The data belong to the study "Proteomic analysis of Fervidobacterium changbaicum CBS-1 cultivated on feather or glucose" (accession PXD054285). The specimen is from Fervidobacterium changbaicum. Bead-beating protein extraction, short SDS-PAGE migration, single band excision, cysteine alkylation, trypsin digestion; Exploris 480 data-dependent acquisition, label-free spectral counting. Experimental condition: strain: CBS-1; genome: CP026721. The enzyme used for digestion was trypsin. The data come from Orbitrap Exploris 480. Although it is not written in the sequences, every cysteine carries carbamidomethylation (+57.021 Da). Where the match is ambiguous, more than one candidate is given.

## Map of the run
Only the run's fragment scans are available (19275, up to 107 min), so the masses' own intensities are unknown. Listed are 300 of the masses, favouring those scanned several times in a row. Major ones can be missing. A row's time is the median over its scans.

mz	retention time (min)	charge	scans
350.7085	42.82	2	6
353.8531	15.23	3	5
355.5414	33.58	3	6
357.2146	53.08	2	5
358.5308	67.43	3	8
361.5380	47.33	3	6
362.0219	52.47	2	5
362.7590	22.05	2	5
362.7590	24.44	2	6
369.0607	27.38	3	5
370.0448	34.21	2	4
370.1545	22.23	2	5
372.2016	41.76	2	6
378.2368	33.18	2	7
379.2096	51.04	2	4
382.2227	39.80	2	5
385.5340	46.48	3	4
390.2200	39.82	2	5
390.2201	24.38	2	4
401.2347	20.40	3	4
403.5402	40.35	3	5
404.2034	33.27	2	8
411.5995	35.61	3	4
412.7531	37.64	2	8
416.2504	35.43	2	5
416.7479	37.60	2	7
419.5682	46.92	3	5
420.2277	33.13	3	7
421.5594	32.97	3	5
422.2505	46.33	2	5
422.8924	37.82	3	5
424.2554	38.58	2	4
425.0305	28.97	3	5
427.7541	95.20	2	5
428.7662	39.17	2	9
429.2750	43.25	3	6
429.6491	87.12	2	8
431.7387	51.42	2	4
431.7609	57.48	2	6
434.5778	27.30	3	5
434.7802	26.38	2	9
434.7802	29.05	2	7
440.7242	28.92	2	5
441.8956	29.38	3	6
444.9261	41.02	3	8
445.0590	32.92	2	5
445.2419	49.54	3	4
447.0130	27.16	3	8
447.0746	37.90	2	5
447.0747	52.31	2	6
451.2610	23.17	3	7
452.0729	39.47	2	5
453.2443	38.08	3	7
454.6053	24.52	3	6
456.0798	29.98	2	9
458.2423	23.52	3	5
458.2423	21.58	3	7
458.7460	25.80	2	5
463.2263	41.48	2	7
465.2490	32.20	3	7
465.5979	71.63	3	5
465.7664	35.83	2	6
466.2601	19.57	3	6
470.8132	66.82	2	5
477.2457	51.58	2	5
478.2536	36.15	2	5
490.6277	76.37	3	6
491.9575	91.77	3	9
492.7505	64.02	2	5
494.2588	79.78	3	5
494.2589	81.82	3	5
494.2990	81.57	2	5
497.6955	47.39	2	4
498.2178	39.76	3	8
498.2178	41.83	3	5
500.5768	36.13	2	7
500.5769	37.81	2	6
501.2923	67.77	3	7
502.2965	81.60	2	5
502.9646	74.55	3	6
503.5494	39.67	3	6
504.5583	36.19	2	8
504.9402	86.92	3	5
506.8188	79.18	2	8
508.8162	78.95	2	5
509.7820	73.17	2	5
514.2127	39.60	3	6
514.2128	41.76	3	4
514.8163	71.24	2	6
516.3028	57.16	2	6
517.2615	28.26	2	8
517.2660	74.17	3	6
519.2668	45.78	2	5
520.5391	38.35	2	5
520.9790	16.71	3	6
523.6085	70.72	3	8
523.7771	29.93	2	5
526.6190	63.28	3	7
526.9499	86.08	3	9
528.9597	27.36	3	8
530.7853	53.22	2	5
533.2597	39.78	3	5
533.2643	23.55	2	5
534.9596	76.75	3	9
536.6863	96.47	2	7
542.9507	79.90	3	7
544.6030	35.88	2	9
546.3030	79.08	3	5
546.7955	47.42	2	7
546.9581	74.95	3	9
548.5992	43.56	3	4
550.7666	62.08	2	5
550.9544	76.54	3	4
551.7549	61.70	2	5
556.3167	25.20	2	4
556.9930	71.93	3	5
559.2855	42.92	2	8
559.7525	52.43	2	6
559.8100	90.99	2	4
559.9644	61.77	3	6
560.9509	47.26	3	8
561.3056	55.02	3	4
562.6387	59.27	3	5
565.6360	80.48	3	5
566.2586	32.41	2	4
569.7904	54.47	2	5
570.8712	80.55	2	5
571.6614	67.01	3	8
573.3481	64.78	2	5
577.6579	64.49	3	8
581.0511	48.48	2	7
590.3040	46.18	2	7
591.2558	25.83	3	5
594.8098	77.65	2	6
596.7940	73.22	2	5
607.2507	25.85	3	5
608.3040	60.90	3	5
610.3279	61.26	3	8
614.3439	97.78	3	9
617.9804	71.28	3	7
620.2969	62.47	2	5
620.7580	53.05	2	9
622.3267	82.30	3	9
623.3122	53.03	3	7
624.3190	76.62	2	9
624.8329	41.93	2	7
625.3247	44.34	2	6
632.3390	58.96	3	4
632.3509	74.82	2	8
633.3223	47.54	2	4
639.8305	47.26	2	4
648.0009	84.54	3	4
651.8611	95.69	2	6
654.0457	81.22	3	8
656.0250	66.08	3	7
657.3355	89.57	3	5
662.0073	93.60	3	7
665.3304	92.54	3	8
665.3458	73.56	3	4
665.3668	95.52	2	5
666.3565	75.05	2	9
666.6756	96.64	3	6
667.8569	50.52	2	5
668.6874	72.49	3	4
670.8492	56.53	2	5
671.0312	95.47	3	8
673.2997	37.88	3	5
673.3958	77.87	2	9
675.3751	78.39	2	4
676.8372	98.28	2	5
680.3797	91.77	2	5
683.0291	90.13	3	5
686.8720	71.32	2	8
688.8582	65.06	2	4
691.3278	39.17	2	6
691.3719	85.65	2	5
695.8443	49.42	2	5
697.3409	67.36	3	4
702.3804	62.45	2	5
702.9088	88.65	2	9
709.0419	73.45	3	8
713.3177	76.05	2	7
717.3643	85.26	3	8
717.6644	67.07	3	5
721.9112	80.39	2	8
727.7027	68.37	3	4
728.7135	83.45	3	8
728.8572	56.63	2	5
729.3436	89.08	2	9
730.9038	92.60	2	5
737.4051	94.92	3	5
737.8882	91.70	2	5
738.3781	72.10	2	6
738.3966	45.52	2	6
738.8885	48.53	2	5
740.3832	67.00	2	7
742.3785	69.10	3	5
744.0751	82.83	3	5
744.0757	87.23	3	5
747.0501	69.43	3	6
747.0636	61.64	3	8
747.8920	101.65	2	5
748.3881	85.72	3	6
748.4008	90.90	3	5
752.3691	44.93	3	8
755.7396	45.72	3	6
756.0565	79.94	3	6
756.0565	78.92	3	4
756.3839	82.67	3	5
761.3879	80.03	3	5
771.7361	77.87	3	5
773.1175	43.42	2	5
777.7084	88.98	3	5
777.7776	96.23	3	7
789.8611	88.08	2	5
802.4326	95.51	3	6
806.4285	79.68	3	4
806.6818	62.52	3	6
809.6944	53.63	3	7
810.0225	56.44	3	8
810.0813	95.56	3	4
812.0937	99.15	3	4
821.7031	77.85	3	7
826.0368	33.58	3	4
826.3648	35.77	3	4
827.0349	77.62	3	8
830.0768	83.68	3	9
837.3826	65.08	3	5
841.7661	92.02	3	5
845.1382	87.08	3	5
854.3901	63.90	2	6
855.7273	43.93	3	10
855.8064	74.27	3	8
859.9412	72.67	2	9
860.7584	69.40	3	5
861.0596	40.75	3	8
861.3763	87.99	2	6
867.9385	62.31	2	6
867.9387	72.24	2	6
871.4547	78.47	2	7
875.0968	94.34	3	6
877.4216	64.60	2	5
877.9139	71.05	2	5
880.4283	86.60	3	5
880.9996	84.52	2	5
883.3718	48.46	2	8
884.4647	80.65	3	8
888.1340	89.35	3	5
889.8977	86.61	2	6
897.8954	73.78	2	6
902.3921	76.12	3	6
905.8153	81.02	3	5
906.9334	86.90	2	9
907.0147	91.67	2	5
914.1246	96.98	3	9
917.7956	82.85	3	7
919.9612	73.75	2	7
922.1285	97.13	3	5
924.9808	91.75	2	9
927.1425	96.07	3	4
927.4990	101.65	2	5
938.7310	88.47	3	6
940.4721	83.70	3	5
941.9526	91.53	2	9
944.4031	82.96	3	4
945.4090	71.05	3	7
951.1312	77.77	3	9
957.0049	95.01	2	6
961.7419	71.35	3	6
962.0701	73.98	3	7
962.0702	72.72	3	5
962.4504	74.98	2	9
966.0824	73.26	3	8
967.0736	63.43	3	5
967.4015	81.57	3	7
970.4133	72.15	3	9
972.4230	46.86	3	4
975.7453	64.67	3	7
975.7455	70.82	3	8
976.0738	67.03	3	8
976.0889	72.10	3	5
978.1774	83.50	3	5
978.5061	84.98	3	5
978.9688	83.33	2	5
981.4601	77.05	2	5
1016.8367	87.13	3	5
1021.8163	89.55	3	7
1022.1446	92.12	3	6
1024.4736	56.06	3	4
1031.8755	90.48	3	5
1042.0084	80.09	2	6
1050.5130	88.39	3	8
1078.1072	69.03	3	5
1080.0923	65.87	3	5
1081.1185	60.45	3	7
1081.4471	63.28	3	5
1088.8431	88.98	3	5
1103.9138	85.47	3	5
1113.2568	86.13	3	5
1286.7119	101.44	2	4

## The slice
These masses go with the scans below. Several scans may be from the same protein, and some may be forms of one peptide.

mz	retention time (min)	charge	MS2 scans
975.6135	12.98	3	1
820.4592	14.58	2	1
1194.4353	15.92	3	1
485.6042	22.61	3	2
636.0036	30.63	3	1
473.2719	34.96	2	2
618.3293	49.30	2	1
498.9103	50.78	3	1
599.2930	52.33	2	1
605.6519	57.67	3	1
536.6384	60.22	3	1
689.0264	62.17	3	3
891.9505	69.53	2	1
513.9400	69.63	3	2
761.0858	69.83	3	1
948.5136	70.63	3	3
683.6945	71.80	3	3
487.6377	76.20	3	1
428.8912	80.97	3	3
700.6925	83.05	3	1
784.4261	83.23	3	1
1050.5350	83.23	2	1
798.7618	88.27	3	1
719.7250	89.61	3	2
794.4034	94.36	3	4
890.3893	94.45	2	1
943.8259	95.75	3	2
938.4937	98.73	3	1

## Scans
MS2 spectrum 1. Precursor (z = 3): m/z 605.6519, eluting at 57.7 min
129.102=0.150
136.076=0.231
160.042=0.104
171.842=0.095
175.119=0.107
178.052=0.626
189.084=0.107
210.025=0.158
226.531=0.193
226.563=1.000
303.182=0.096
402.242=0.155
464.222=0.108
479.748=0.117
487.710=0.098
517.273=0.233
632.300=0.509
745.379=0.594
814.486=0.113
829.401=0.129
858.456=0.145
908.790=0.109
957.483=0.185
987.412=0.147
Marked peaks:
y1+ 175.12
y3+ 303.18
y4+ 402.24
y5+ 517.27
y6+ 632.30
y7+ 745.38
y8+ 858.46
b8+ 957.48
b4-H2O+ 464.22
a2+ 189.08
Imm-Y 136.08
ID: SEKHIYAQIIDDVAGR - probable, 90%

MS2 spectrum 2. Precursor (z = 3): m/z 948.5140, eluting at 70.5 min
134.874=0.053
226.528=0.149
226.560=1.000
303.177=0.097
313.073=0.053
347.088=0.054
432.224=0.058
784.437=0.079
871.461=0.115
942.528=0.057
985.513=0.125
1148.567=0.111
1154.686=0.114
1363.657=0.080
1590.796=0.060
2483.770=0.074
Marked peaks:
y3+ 303.18
y4+ 432.22
y8+ 784.44
y9+ 871.46
y10+ 985.51
y11+ 1148.57
y13+ 1363.66
y15+ 1590.80
b9+ 942.53
b11+ 1154.69
ID: KVIVQESGTLVVNISQYNSGPVVEGAR - probable, 90%

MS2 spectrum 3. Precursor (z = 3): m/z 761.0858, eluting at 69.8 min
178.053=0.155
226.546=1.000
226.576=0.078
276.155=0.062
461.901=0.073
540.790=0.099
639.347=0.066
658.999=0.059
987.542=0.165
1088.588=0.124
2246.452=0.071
Marked peaks:
y2+ 276.16
y9+ 987.54
y10+ 1088.59
b10++ 540.79
b12-NH3++ 639.35
ID: KRPPNAVTSELTGEIEVLAEK - uncertain, 60%

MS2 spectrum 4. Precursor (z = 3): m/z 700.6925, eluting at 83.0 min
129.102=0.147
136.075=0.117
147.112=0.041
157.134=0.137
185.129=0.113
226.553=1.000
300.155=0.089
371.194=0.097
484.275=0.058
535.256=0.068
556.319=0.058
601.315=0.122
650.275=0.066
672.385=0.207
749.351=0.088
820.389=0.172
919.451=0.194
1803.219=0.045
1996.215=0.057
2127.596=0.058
Marked peaks:
y1+ 147.11
y4+ 535.26
y5+ 650.28
y6+ 749.35
y7+ 820.39
y8+ 919.45
b2+ 185.13
b4+ 371.19
b5+ 484.28
y1-H2O+ 129.10
a2+ 157.13
int IAD 300.16
ID: AIADLAIANDNVVAVDCDLK - probable, 90%

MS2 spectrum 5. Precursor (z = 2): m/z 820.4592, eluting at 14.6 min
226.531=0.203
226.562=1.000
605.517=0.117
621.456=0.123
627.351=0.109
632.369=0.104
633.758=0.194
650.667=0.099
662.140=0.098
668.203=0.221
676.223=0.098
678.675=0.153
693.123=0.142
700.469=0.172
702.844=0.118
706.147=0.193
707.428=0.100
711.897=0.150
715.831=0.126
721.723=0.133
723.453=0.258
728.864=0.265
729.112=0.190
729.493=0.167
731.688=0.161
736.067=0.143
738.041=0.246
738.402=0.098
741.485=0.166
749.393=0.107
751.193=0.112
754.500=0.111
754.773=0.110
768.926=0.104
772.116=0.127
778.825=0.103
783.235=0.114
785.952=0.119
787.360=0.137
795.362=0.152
Marked peaks: no assignments
ID: not identified

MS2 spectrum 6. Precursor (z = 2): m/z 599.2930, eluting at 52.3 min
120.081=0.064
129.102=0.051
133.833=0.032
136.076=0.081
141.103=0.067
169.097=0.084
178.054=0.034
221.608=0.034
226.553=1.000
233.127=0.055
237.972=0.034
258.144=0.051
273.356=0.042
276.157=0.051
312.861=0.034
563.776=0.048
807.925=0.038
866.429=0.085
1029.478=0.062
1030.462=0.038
Marked peaks:
y2+ 276.16
y7+ 866.43
y9++ 563.78
b2+ 169.10
y1-H2O+ 129.10
y2-H2O+ 258.14
a2+ 141.10
Imm-F 120.08
Imm-Y 136.08
ID: APYSQFIDEK - probable, 90%
From: Iron ABC transporter substrate-binding protein (CBS1_07580, A0ABX5QUD5)

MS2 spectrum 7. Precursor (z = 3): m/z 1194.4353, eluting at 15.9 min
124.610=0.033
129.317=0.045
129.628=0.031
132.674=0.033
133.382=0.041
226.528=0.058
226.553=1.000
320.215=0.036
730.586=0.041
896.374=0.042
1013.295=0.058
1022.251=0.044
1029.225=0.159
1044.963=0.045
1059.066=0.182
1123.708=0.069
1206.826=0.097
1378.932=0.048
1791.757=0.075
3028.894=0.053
Marked peaks: no assignments
ID: no confident match

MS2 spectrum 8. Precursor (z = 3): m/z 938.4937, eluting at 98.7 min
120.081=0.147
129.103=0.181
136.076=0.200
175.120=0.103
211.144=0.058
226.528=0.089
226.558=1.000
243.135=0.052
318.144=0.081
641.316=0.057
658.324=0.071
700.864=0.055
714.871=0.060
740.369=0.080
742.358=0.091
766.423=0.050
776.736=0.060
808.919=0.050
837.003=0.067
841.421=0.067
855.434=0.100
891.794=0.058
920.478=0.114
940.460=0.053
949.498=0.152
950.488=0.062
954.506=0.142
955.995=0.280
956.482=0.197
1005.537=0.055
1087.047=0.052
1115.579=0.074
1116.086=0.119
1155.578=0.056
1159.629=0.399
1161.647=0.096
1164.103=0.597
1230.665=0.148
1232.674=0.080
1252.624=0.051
Marked peaks:
y1+ 175.12
y9+ 949.50
y11+ 1159.63
y12+ 1230.67
b7+ 742.36
b8+ 855.43
b9+ 954.51
Imm-F 120.08
Imm-Y 136.08
ID: HGYADVVLVGGTEATIAPLPIAGFASMR - probable, 90%

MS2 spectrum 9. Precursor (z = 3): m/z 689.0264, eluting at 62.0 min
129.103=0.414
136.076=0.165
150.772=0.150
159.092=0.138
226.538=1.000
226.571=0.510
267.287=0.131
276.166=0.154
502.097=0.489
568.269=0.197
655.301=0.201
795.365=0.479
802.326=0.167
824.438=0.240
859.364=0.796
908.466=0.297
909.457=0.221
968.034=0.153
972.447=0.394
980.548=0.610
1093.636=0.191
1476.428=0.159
Marked peaks:
y2+ 276.17
y4+ 568.27
y5+ 655.30
y6+ 802.33
y7+ 859.36
y8+ 972.45
b10+ 980.55
b11+ 1093.64
y7-CH4SO+ 795.37
a2+ 129.10
Imm-Y 136.08
ID: GVIKPGVEAEIIGM[Oxidation]SYETR - probable, 90%

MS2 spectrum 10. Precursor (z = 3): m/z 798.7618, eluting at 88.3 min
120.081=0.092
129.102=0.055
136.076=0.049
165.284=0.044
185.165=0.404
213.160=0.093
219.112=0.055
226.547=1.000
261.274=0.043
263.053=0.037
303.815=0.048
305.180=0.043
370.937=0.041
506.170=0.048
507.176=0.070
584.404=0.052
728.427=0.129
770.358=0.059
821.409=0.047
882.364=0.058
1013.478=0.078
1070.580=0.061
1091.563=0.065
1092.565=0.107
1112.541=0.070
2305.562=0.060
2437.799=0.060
Marked peaks:
y3+ 305.18
y7+ 728.43
y10+ 1070.58
y21++ 1091.56
b2+ 213.16
b11+ 1112.54
y1-H2O+ 129.10
a2+ 185.17
ID: IVSGGTDTHLMLVDLNPLNVTGK - uncertain, 60%
From: Serine hydroxymethyltransferase (glyA, A0ABX5QPU7), if the peptide is right

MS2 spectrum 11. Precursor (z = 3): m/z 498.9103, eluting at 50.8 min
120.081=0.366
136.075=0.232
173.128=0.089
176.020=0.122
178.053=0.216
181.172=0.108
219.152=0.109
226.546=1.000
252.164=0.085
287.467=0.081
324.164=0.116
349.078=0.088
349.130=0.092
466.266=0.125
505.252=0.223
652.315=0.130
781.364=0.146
Marked peaks:
y4+ 505.25
y5+ 652.32
y6+ 781.36
b3+ 324.16
Imm-F 120.08
Imm-Y 136.08
ID: VHSVYQEFGICR - probable, 90%

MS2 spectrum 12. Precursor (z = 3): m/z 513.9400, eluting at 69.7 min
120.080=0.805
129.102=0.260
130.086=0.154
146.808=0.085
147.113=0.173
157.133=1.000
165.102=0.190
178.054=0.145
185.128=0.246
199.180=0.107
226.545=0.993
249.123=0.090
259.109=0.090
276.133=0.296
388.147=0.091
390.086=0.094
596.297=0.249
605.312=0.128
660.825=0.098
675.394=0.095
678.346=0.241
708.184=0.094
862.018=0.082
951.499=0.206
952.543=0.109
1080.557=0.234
Marked peaks:
y1+ 147.11
y6+ 675.39
y9+ 1080.56
y11++ 678.35
b2+ 185.13
y1-H2O+ 129.10
y1-NH3+ 130.09
y10-NH3++ 596.30
a2+ 157.13
int FQ 276.13
Imm-F 120.08
ID: ALFQEFEKETGIK - probable, 90%
From: Iron ABC transporter substrate-binding protein (CBS1_07580, A0ABX5QUD5)

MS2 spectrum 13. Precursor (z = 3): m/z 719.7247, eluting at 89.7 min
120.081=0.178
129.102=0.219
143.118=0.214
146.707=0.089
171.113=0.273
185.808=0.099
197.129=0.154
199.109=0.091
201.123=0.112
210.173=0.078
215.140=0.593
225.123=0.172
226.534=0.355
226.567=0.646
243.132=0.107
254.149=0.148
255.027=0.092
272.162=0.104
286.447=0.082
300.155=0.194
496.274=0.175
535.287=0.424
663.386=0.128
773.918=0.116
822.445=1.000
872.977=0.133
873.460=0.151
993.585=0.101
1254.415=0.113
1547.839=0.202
Marked peaks:
y4+ 535.29
y5+ 663.39
y13++ 773.92
y14++ 822.45
y15++ 872.98
b2+ 243.13
b3+ 300.16
y1-H2O+ 129.10
b2-H2O+ 225.12
b5-H2O+ 496.27
a2+ 215.14
a3+ 272.16
int LG-CO 143.12
int LG 171.11
int TP 199.11
ID: ELGITPPTSWADLIKPQYK - probable, 90%
From: Iron ABC transporter substrate-binding protein (CBS1_07580, A0ABX5QUD5)

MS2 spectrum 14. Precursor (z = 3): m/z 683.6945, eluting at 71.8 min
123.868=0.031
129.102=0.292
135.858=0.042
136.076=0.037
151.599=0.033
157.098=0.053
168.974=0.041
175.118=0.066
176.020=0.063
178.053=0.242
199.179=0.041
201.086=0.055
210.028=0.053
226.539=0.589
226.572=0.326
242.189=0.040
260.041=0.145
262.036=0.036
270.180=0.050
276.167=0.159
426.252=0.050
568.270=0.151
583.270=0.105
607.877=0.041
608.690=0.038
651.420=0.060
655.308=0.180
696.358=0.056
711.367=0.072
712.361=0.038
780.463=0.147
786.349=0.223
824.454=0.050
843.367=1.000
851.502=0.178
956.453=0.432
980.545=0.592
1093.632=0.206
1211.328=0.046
Compared with scan 9, the neutral mass is about 16.00 Da lighter. Shared peaks include that scan's b10+, b11+, y2+, y4+ and y5+. Moved by the same mass: that scan's y7+ to 843.37, y8+ to 956.45.
Marked peaks:
y1+ 175.12
y2+ 276.17
y4+ 568.27
y5+ 655.31
y6+ 786.35
y7+ 843.37
y8+ 956.45
b2+ 157.10
b3+ 270.18
b7+ 651.42
b8+ 780.46
b9+ 851.50
b9++ 426.25
b10+ 980.55
b11+ 1093.63
a2+ 129.10
a3+ 242.19
int EA 201.09
int PGVEAE 583.27
Imm-Y 136.08
ID: GVIKPGVEAEIIGMSYETR - secure, 99%

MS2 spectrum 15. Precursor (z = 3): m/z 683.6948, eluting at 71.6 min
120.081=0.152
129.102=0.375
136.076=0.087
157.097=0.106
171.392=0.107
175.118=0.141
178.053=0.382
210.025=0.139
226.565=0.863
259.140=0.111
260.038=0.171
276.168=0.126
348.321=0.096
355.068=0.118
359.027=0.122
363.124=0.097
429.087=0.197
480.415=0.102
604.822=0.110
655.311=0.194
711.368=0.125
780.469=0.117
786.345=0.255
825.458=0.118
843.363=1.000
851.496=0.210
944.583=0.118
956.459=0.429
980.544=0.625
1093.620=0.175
The same precursor as scan 14 and at about the same time. The peaks in common include that scan's b10+, b11+, y1+, y2+, y5+, y6+, y7+ and y8+.
Marked peaks:
y1+ 175.12
y2+ 276.17
y5+ 655.31
y6+ 786.35
y7+ 843.36
y8+ 956.46
b2+ 157.10
b8+ 780.47
b9+ 851.50
b10+ 980.54
b11+ 1093.62
y2-NH3+ 259.14
a2+ 129.10
Imm-Y 136.08
ID: GVIKPGVEAEIIGMSYETR - secure, 99%

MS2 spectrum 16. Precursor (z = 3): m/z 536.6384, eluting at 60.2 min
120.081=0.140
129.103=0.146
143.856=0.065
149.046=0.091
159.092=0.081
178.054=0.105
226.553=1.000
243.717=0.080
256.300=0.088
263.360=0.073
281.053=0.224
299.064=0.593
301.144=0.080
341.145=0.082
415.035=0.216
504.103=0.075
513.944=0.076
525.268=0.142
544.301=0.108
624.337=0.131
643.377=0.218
Marked peaks:
y5+ 544.30
y6+ 643.38
b3+ 341.15
b5+ 525.27
b6+ 624.34
y1-H2O+ 129.10
ID: PDQAIVVEIVDGKPK - probable, 90%
From: 4Fe-4S dicluster domain-containing protein (CBS1_03520, A0ABX5QQZ7)

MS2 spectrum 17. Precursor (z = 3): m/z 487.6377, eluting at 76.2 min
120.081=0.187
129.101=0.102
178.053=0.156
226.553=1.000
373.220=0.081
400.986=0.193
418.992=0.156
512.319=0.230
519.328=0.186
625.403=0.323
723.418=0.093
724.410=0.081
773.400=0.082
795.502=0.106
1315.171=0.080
Marked peaks:
y4+ 519.33
y6+ 723.42
b4+ 512.32
b5+ 625.40
b7+ 795.50
y1-H2O+ 129.10
Imm-F 120.08
ID: RLLELLGFPFKK - probable, 90%

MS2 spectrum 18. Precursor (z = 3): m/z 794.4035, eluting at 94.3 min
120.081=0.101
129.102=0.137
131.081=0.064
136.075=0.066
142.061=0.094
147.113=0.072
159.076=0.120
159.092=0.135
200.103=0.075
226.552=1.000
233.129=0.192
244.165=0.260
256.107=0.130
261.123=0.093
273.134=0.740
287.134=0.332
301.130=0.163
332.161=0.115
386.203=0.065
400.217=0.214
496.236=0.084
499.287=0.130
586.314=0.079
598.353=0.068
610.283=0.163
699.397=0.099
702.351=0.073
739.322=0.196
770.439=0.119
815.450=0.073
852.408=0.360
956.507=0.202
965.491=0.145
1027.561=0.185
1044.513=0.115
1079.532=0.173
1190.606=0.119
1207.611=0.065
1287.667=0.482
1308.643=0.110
Marked peaks:
y1+ 147.11
y4+ 496.24
y5+ 610.28
y6+ 739.32
y7+ 852.41
y8+ 965.49
y9+ 1079.53
y11+ 1308.64
b2+ 159.08
b3+ 287.13
b4+ 400.22
b5+ 499.29
b6+ 598.35
y1-H2O+ 129.10
a2+ 131.08
Imm-F 120.08
Imm-Y 136.08
ID: SAQIVVGFAAETQNIIENGYEK - secure, 99%
Probably mixed in: NWPYAWALLNDPK [z=2] - y2+ 244.17, b2+ 301.13, y5+ 586.31, y6+ 699.40, y7+ 770.44, y9+ 1027.56, y11+ 1287.67

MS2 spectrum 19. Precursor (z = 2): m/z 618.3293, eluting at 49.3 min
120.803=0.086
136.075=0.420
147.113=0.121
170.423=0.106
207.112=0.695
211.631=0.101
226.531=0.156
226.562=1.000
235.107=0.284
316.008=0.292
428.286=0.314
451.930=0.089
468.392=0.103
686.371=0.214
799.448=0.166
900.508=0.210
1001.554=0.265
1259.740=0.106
Marked peaks:
y1+ 147.11
y4+ 428.29
y6+ 686.37
y7+ 799.45
y8+ 900.51
y9+ 1001.55
b2+ 235.11
a2+ 207.11
Imm-Y 136.08
ID: AYTTLEEPLAK - secure, 99%
From: Iron ABC transporter substrate-binding protein (CBS1_07580, A0ABX5QUD5)

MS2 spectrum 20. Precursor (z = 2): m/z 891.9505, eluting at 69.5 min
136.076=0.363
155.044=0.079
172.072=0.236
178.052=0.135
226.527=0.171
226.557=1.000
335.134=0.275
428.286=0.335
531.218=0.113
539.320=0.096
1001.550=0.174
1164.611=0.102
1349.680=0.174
Marked peaks:
y4+ 428.29
y9+ 1001.55
y10+ 1164.61
y12+ 1349.68
b2+ 172.07
b3+ 335.13
y5-H2O+ 539.32
b2-NH3+ 155.04
b5-NH3+ 531.22
Imm-Y 136.08
ID: GNYVNAYTTLEEPLAK - probable, 90%
From: Iron ABC transporter substrate-binding protein (CBS1_07580, A0ABX5QUD5)

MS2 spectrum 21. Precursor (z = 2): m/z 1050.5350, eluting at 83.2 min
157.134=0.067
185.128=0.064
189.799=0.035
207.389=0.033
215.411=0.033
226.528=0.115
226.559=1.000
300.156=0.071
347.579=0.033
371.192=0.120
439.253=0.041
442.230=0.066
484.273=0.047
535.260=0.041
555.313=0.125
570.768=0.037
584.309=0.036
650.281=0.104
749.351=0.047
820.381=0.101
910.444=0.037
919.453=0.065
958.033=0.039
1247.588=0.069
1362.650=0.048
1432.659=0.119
Same neutral mass as scan 4, in a different charge state and at about the same time. Recurring here: scan 4's b2+, b4+, b5+, y4+, y5+, y6+, y7+ and y8+.
Marked peaks:
y4+ 535.26
y5+ 650.28
y6+ 749.35
y7+ 820.38
y8+ 919.45
y11+ 1247.59
y13+ 1432.66
b2+ 185.13
b4+ 371.19
b5+ 484.27
b6+ 555.31
a2+ 157.13
int IAD 300.16
ID: AIADLAIANDNVVAVDCDLK - secure, 99%

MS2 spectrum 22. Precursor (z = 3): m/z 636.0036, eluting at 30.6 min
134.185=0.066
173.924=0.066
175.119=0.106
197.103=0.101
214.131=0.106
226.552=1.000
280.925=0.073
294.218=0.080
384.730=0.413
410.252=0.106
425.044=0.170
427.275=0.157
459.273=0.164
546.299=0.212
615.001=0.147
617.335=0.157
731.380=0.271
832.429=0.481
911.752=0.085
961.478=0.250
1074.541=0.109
Marked peaks:
y1+ 175.12
y5+ 546.30
y6+ 617.34
y7+ 731.38
y8+ 832.43
y9+ 961.48
y10+ 1074.54
b2+ 214.13
b4+ 410.25
b2-NH3+ 197.10
ID: GRPVKFM[Oxidation]IETNAGNTVR - secure, 99%

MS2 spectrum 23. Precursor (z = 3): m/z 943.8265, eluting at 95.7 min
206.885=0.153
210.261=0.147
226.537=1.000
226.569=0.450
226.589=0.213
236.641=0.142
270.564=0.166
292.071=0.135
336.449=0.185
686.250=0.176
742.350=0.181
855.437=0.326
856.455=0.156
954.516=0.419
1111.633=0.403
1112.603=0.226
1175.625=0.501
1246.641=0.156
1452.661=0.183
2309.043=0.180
Compared with scan 8, the neutral mass is about 16.00 Da heavier. Shared peaks include that scan's b7+, b8+ and b9+. Shifted by that mass: that scan's y11+ to 1175.63, y12+ to 1246.64.
Marked peaks:
y11+ 1175.63
y12+ 1246.64
b7+ 742.35
b8+ 855.44
b9+ 954.52
y11-CH4SO+ 1111.63
ID: HGYADVVLVGGTEATIAPLPIAGFASM[Oxidation]R - uncertain, 60%

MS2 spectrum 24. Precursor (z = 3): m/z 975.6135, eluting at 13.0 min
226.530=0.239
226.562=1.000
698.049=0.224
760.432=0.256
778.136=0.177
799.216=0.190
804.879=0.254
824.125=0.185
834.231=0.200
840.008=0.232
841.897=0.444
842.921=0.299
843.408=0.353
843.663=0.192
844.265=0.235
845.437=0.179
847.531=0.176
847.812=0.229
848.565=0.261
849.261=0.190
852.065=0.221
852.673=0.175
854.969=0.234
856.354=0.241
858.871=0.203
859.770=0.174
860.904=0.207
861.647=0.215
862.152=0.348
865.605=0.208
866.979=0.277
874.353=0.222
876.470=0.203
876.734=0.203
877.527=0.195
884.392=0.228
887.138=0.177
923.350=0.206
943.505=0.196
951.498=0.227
Marked peaks: no assignments
ID: not identified

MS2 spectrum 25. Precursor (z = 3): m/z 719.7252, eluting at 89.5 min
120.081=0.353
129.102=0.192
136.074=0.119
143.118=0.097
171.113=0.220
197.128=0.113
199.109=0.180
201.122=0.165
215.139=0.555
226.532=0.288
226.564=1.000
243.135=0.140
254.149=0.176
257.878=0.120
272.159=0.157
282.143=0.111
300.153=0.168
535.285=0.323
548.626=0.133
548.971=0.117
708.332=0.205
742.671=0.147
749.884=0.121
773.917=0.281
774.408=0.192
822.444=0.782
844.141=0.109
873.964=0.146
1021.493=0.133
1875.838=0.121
Same precursor as scan 13 and at about the same time. The peaks in common include scan 13's b2+, b3+, y4+, y13++ and y14++.
Marked peaks:
y4+ 535.29
y13++ 773.92
y14++ 822.44
b2+ 243.14
b3+ 300.15
y1-H2O+ 129.10
b3-H2O+ 282.14
a2+ 215.14
a3+ 272.16
Imm-Y 136.07
ID: ELGITPPTSWADLIKPQYK - probable, 90%
From: Iron ABC transporter substrate-binding protein (CBS1_07580, A0ABX5QUD5)

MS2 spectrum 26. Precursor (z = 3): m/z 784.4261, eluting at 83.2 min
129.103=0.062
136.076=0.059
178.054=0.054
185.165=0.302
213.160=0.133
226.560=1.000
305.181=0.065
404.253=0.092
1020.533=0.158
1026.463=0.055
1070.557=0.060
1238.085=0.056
Marked peaks:
y3+ 305.18
y4+ 404.25
y9+ 1020.53
b2+ 213.16
y1-H2O+ 129.10
a2+ 185.17
ID: IVVNGVLHADDVVCETLIVTGK - uncertain, 60%

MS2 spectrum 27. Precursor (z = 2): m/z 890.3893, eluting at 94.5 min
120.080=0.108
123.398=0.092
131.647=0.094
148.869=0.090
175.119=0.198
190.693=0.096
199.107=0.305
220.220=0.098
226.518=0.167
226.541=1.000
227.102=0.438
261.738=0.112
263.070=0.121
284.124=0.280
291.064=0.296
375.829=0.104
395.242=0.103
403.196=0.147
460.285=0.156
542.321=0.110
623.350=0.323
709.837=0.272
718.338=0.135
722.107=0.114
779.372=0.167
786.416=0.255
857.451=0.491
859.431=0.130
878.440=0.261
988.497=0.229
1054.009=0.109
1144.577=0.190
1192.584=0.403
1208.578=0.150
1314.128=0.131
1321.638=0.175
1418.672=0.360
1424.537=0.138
Marked peaks: no assignments
ID: no confident match

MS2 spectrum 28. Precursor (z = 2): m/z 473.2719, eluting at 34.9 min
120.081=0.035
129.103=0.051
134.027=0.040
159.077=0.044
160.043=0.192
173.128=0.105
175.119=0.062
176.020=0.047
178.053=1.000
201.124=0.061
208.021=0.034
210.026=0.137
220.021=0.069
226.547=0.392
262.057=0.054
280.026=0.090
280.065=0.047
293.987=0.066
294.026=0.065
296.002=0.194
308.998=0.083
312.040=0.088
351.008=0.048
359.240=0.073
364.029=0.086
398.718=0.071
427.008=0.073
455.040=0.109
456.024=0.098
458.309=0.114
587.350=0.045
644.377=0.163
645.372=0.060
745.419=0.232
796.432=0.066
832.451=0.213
Marked peaks:
y1+ 175.12
y3+ 359.24
y4+ 458.31
y5+ 587.35
y6+ 644.38
y7+ 745.42
y8+ 832.45
b2+ 201.12
a2+ 173.13
ID: LSTGEVLAR - secure, 99%
From: Iron ABC transporter substrate-binding protein (CBS1_07580, A0ABX5QUD5)

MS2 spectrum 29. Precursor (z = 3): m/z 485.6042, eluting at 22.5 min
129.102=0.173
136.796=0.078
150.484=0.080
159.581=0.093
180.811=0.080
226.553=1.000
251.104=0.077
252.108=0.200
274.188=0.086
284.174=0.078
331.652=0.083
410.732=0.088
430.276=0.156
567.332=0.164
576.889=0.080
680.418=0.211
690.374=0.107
Marked peaks:
y4+ 430.28
y5+ 567.33
y5++ 284.17
y6+ 680.42
b2+ 252.11
b6++ 331.65
ID: NHTATHLLHAALR - probable, 90%
From: Alanine--tRNA ligase (alaS, A0AAE5XBR6)

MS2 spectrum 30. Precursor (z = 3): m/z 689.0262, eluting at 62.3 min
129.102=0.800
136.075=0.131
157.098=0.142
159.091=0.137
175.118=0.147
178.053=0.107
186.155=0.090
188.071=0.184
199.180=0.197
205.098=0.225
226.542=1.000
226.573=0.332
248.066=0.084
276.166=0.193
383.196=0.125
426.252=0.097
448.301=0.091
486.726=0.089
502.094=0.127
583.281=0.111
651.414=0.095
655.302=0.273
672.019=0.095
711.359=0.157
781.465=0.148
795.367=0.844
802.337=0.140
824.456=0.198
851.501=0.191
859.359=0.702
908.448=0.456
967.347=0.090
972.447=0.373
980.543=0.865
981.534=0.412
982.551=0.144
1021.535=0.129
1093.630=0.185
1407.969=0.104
The same precursor as scan 9 and at about the same time. The peaks in common include that scan's b10+, b11+, y2+, y5+, y6+, y7+ and y8+.
Marked peaks:
y1+ 175.12
y2+ 276.17
y5+ 655.30
y6+ 802.34
y7+ 859.36
y8+ 972.45
y8++ 486.73
b2+ 157.10
b7+ 651.41
b9+ 851.50
b9++ 426.25
b10+ 980.54
b11+ 1093.63
y7-CH4SO+ 795.37
y8-CH4SO+ 908.45
y9-CH4SO+ 1021.54
a2+ 129.10
Imm-Y 136.08
ID: GVIKPGVEAEIIGM[Oxidation]SYETR - secure, 99%

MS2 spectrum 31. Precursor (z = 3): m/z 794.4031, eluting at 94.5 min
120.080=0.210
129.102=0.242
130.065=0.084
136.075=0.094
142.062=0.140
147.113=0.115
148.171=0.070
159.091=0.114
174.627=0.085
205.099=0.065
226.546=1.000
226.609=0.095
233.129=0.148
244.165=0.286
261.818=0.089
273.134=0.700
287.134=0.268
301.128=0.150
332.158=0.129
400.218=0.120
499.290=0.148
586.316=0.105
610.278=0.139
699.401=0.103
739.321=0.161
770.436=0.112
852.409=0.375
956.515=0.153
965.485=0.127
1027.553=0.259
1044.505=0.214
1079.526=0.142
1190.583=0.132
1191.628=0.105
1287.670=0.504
Same precursor as scan 18 and at about the same time. Shared peaks include scan 18's b4+, b5+, y1+, y5+, y6+, y7+, y8+ and y9+.
Marked peaks:
y1+ 147.11
y5+ 610.28
y6+ 739.32
y7+ 852.41
y8+ 965.49
y9+ 1079.53
b3+ 287.13
b4+ 400.22
b5+ 499.29
y1-H2O+ 129.10
y10-NH3+ 1190.58
Imm-F 120.08
Imm-Y 136.08
ID: SAQIVVGFAAETQNIIENGYEK - probable, 90%
Probably mixed in: NWPYAWALLNDPK [z=2] - y2+ 244.17, b2+ 301.13, y5+ 586.32, y6+ 699.40, y7+ 770.44, y8+ 956.52, y9+ 1027.55, y11+ 1287.67

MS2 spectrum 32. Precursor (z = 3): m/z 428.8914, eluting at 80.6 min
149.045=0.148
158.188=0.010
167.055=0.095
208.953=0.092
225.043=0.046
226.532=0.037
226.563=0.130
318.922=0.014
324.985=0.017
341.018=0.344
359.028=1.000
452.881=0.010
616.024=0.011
Marked peaks: no assignments
ID: none found

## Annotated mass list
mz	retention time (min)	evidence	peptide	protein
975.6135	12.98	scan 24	no label	-
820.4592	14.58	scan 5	no label	-
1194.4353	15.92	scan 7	no label	-
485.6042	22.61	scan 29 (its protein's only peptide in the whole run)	NHTATHLLHAALR	alaS (rests on one peptide)
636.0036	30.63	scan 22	GRPVKFM[Oxidation]IETNAGNTVR	-
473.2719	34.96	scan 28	LSTGEVLAR	Iron ABC transporter substrate-binding protein (A0ABX5QUD5)
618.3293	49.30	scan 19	AYTTLEEPLAK	Iron ABC transporter substrate-binding protein (A0ABX5QUD5)
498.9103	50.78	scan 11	VHSVYQEFGICR	-
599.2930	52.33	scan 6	APYSQFIDEK	Iron ABC transporter substrate-binding protein (A0ABX5QUD5)
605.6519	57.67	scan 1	SEKHIYAQIIDDVAGR	-
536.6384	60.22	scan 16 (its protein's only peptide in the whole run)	PDQAIVVEIVDGKPK	4Fe-4S dicluster domain-containing protein (A0ABX5QQZ7) (rests on one peptide)
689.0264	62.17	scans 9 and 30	GVIKPGVEAEIIGM[Oxidation]SYETR	-
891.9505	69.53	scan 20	GNYVNAYTTLEEPLAK	Iron ABC transporter substrate-binding protein (A0ABX5QUD5)
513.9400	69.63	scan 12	ALFQEFEKETGIK	Iron ABC transporter substrate-binding protein (A0ABX5QUD5)
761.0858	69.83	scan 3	KRPPNAVTSELTGEIEVLAEK (uncertain)	-
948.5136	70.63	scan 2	KVIVQESGTLVVNISQYNSGPVVEGAR	-
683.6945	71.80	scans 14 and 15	GVIKPGVEAEIIGMSYETR	-
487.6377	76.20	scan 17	RLLELLGFPFKK	-
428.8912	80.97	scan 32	no label	-
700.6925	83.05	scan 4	AIADLAIANDNVVAVDCDLK	-
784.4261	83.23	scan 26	IVVNGVLHADDVVCETLIVTGK (uncertain)	-
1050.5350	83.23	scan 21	AIADLAIANDNVVAVDCDLK	-
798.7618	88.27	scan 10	IVSGGTDTHLMLVDLNPLNVTGK (uncertain)	glyA, if the peptide is right
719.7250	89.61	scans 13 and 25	ELGITPPTSWADLIKPQYK	Iron ABC transporter substrate-binding protein (A0ABX5QUD5)
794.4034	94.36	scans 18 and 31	SAQIVVGFAAETQNIIENGYEK	-
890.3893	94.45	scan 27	no label	-
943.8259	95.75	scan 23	HGYADVVLVGGTEATIAPLPIAGFASM[Oxidation]R (uncertain)	-
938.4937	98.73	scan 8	HGYADVVLVGGTEATIAPLPIAGFASMR	-

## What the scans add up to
- Scans 6, 12, 13, 19, 20, 25 and 28: 6 peptides of Iron ABC transporter substrate-binding protein (CBS1_07580, A0ABX5QUD5). These scans cover residues 5-33, 39-47, 82-91 and 118-136 of its 313 residues.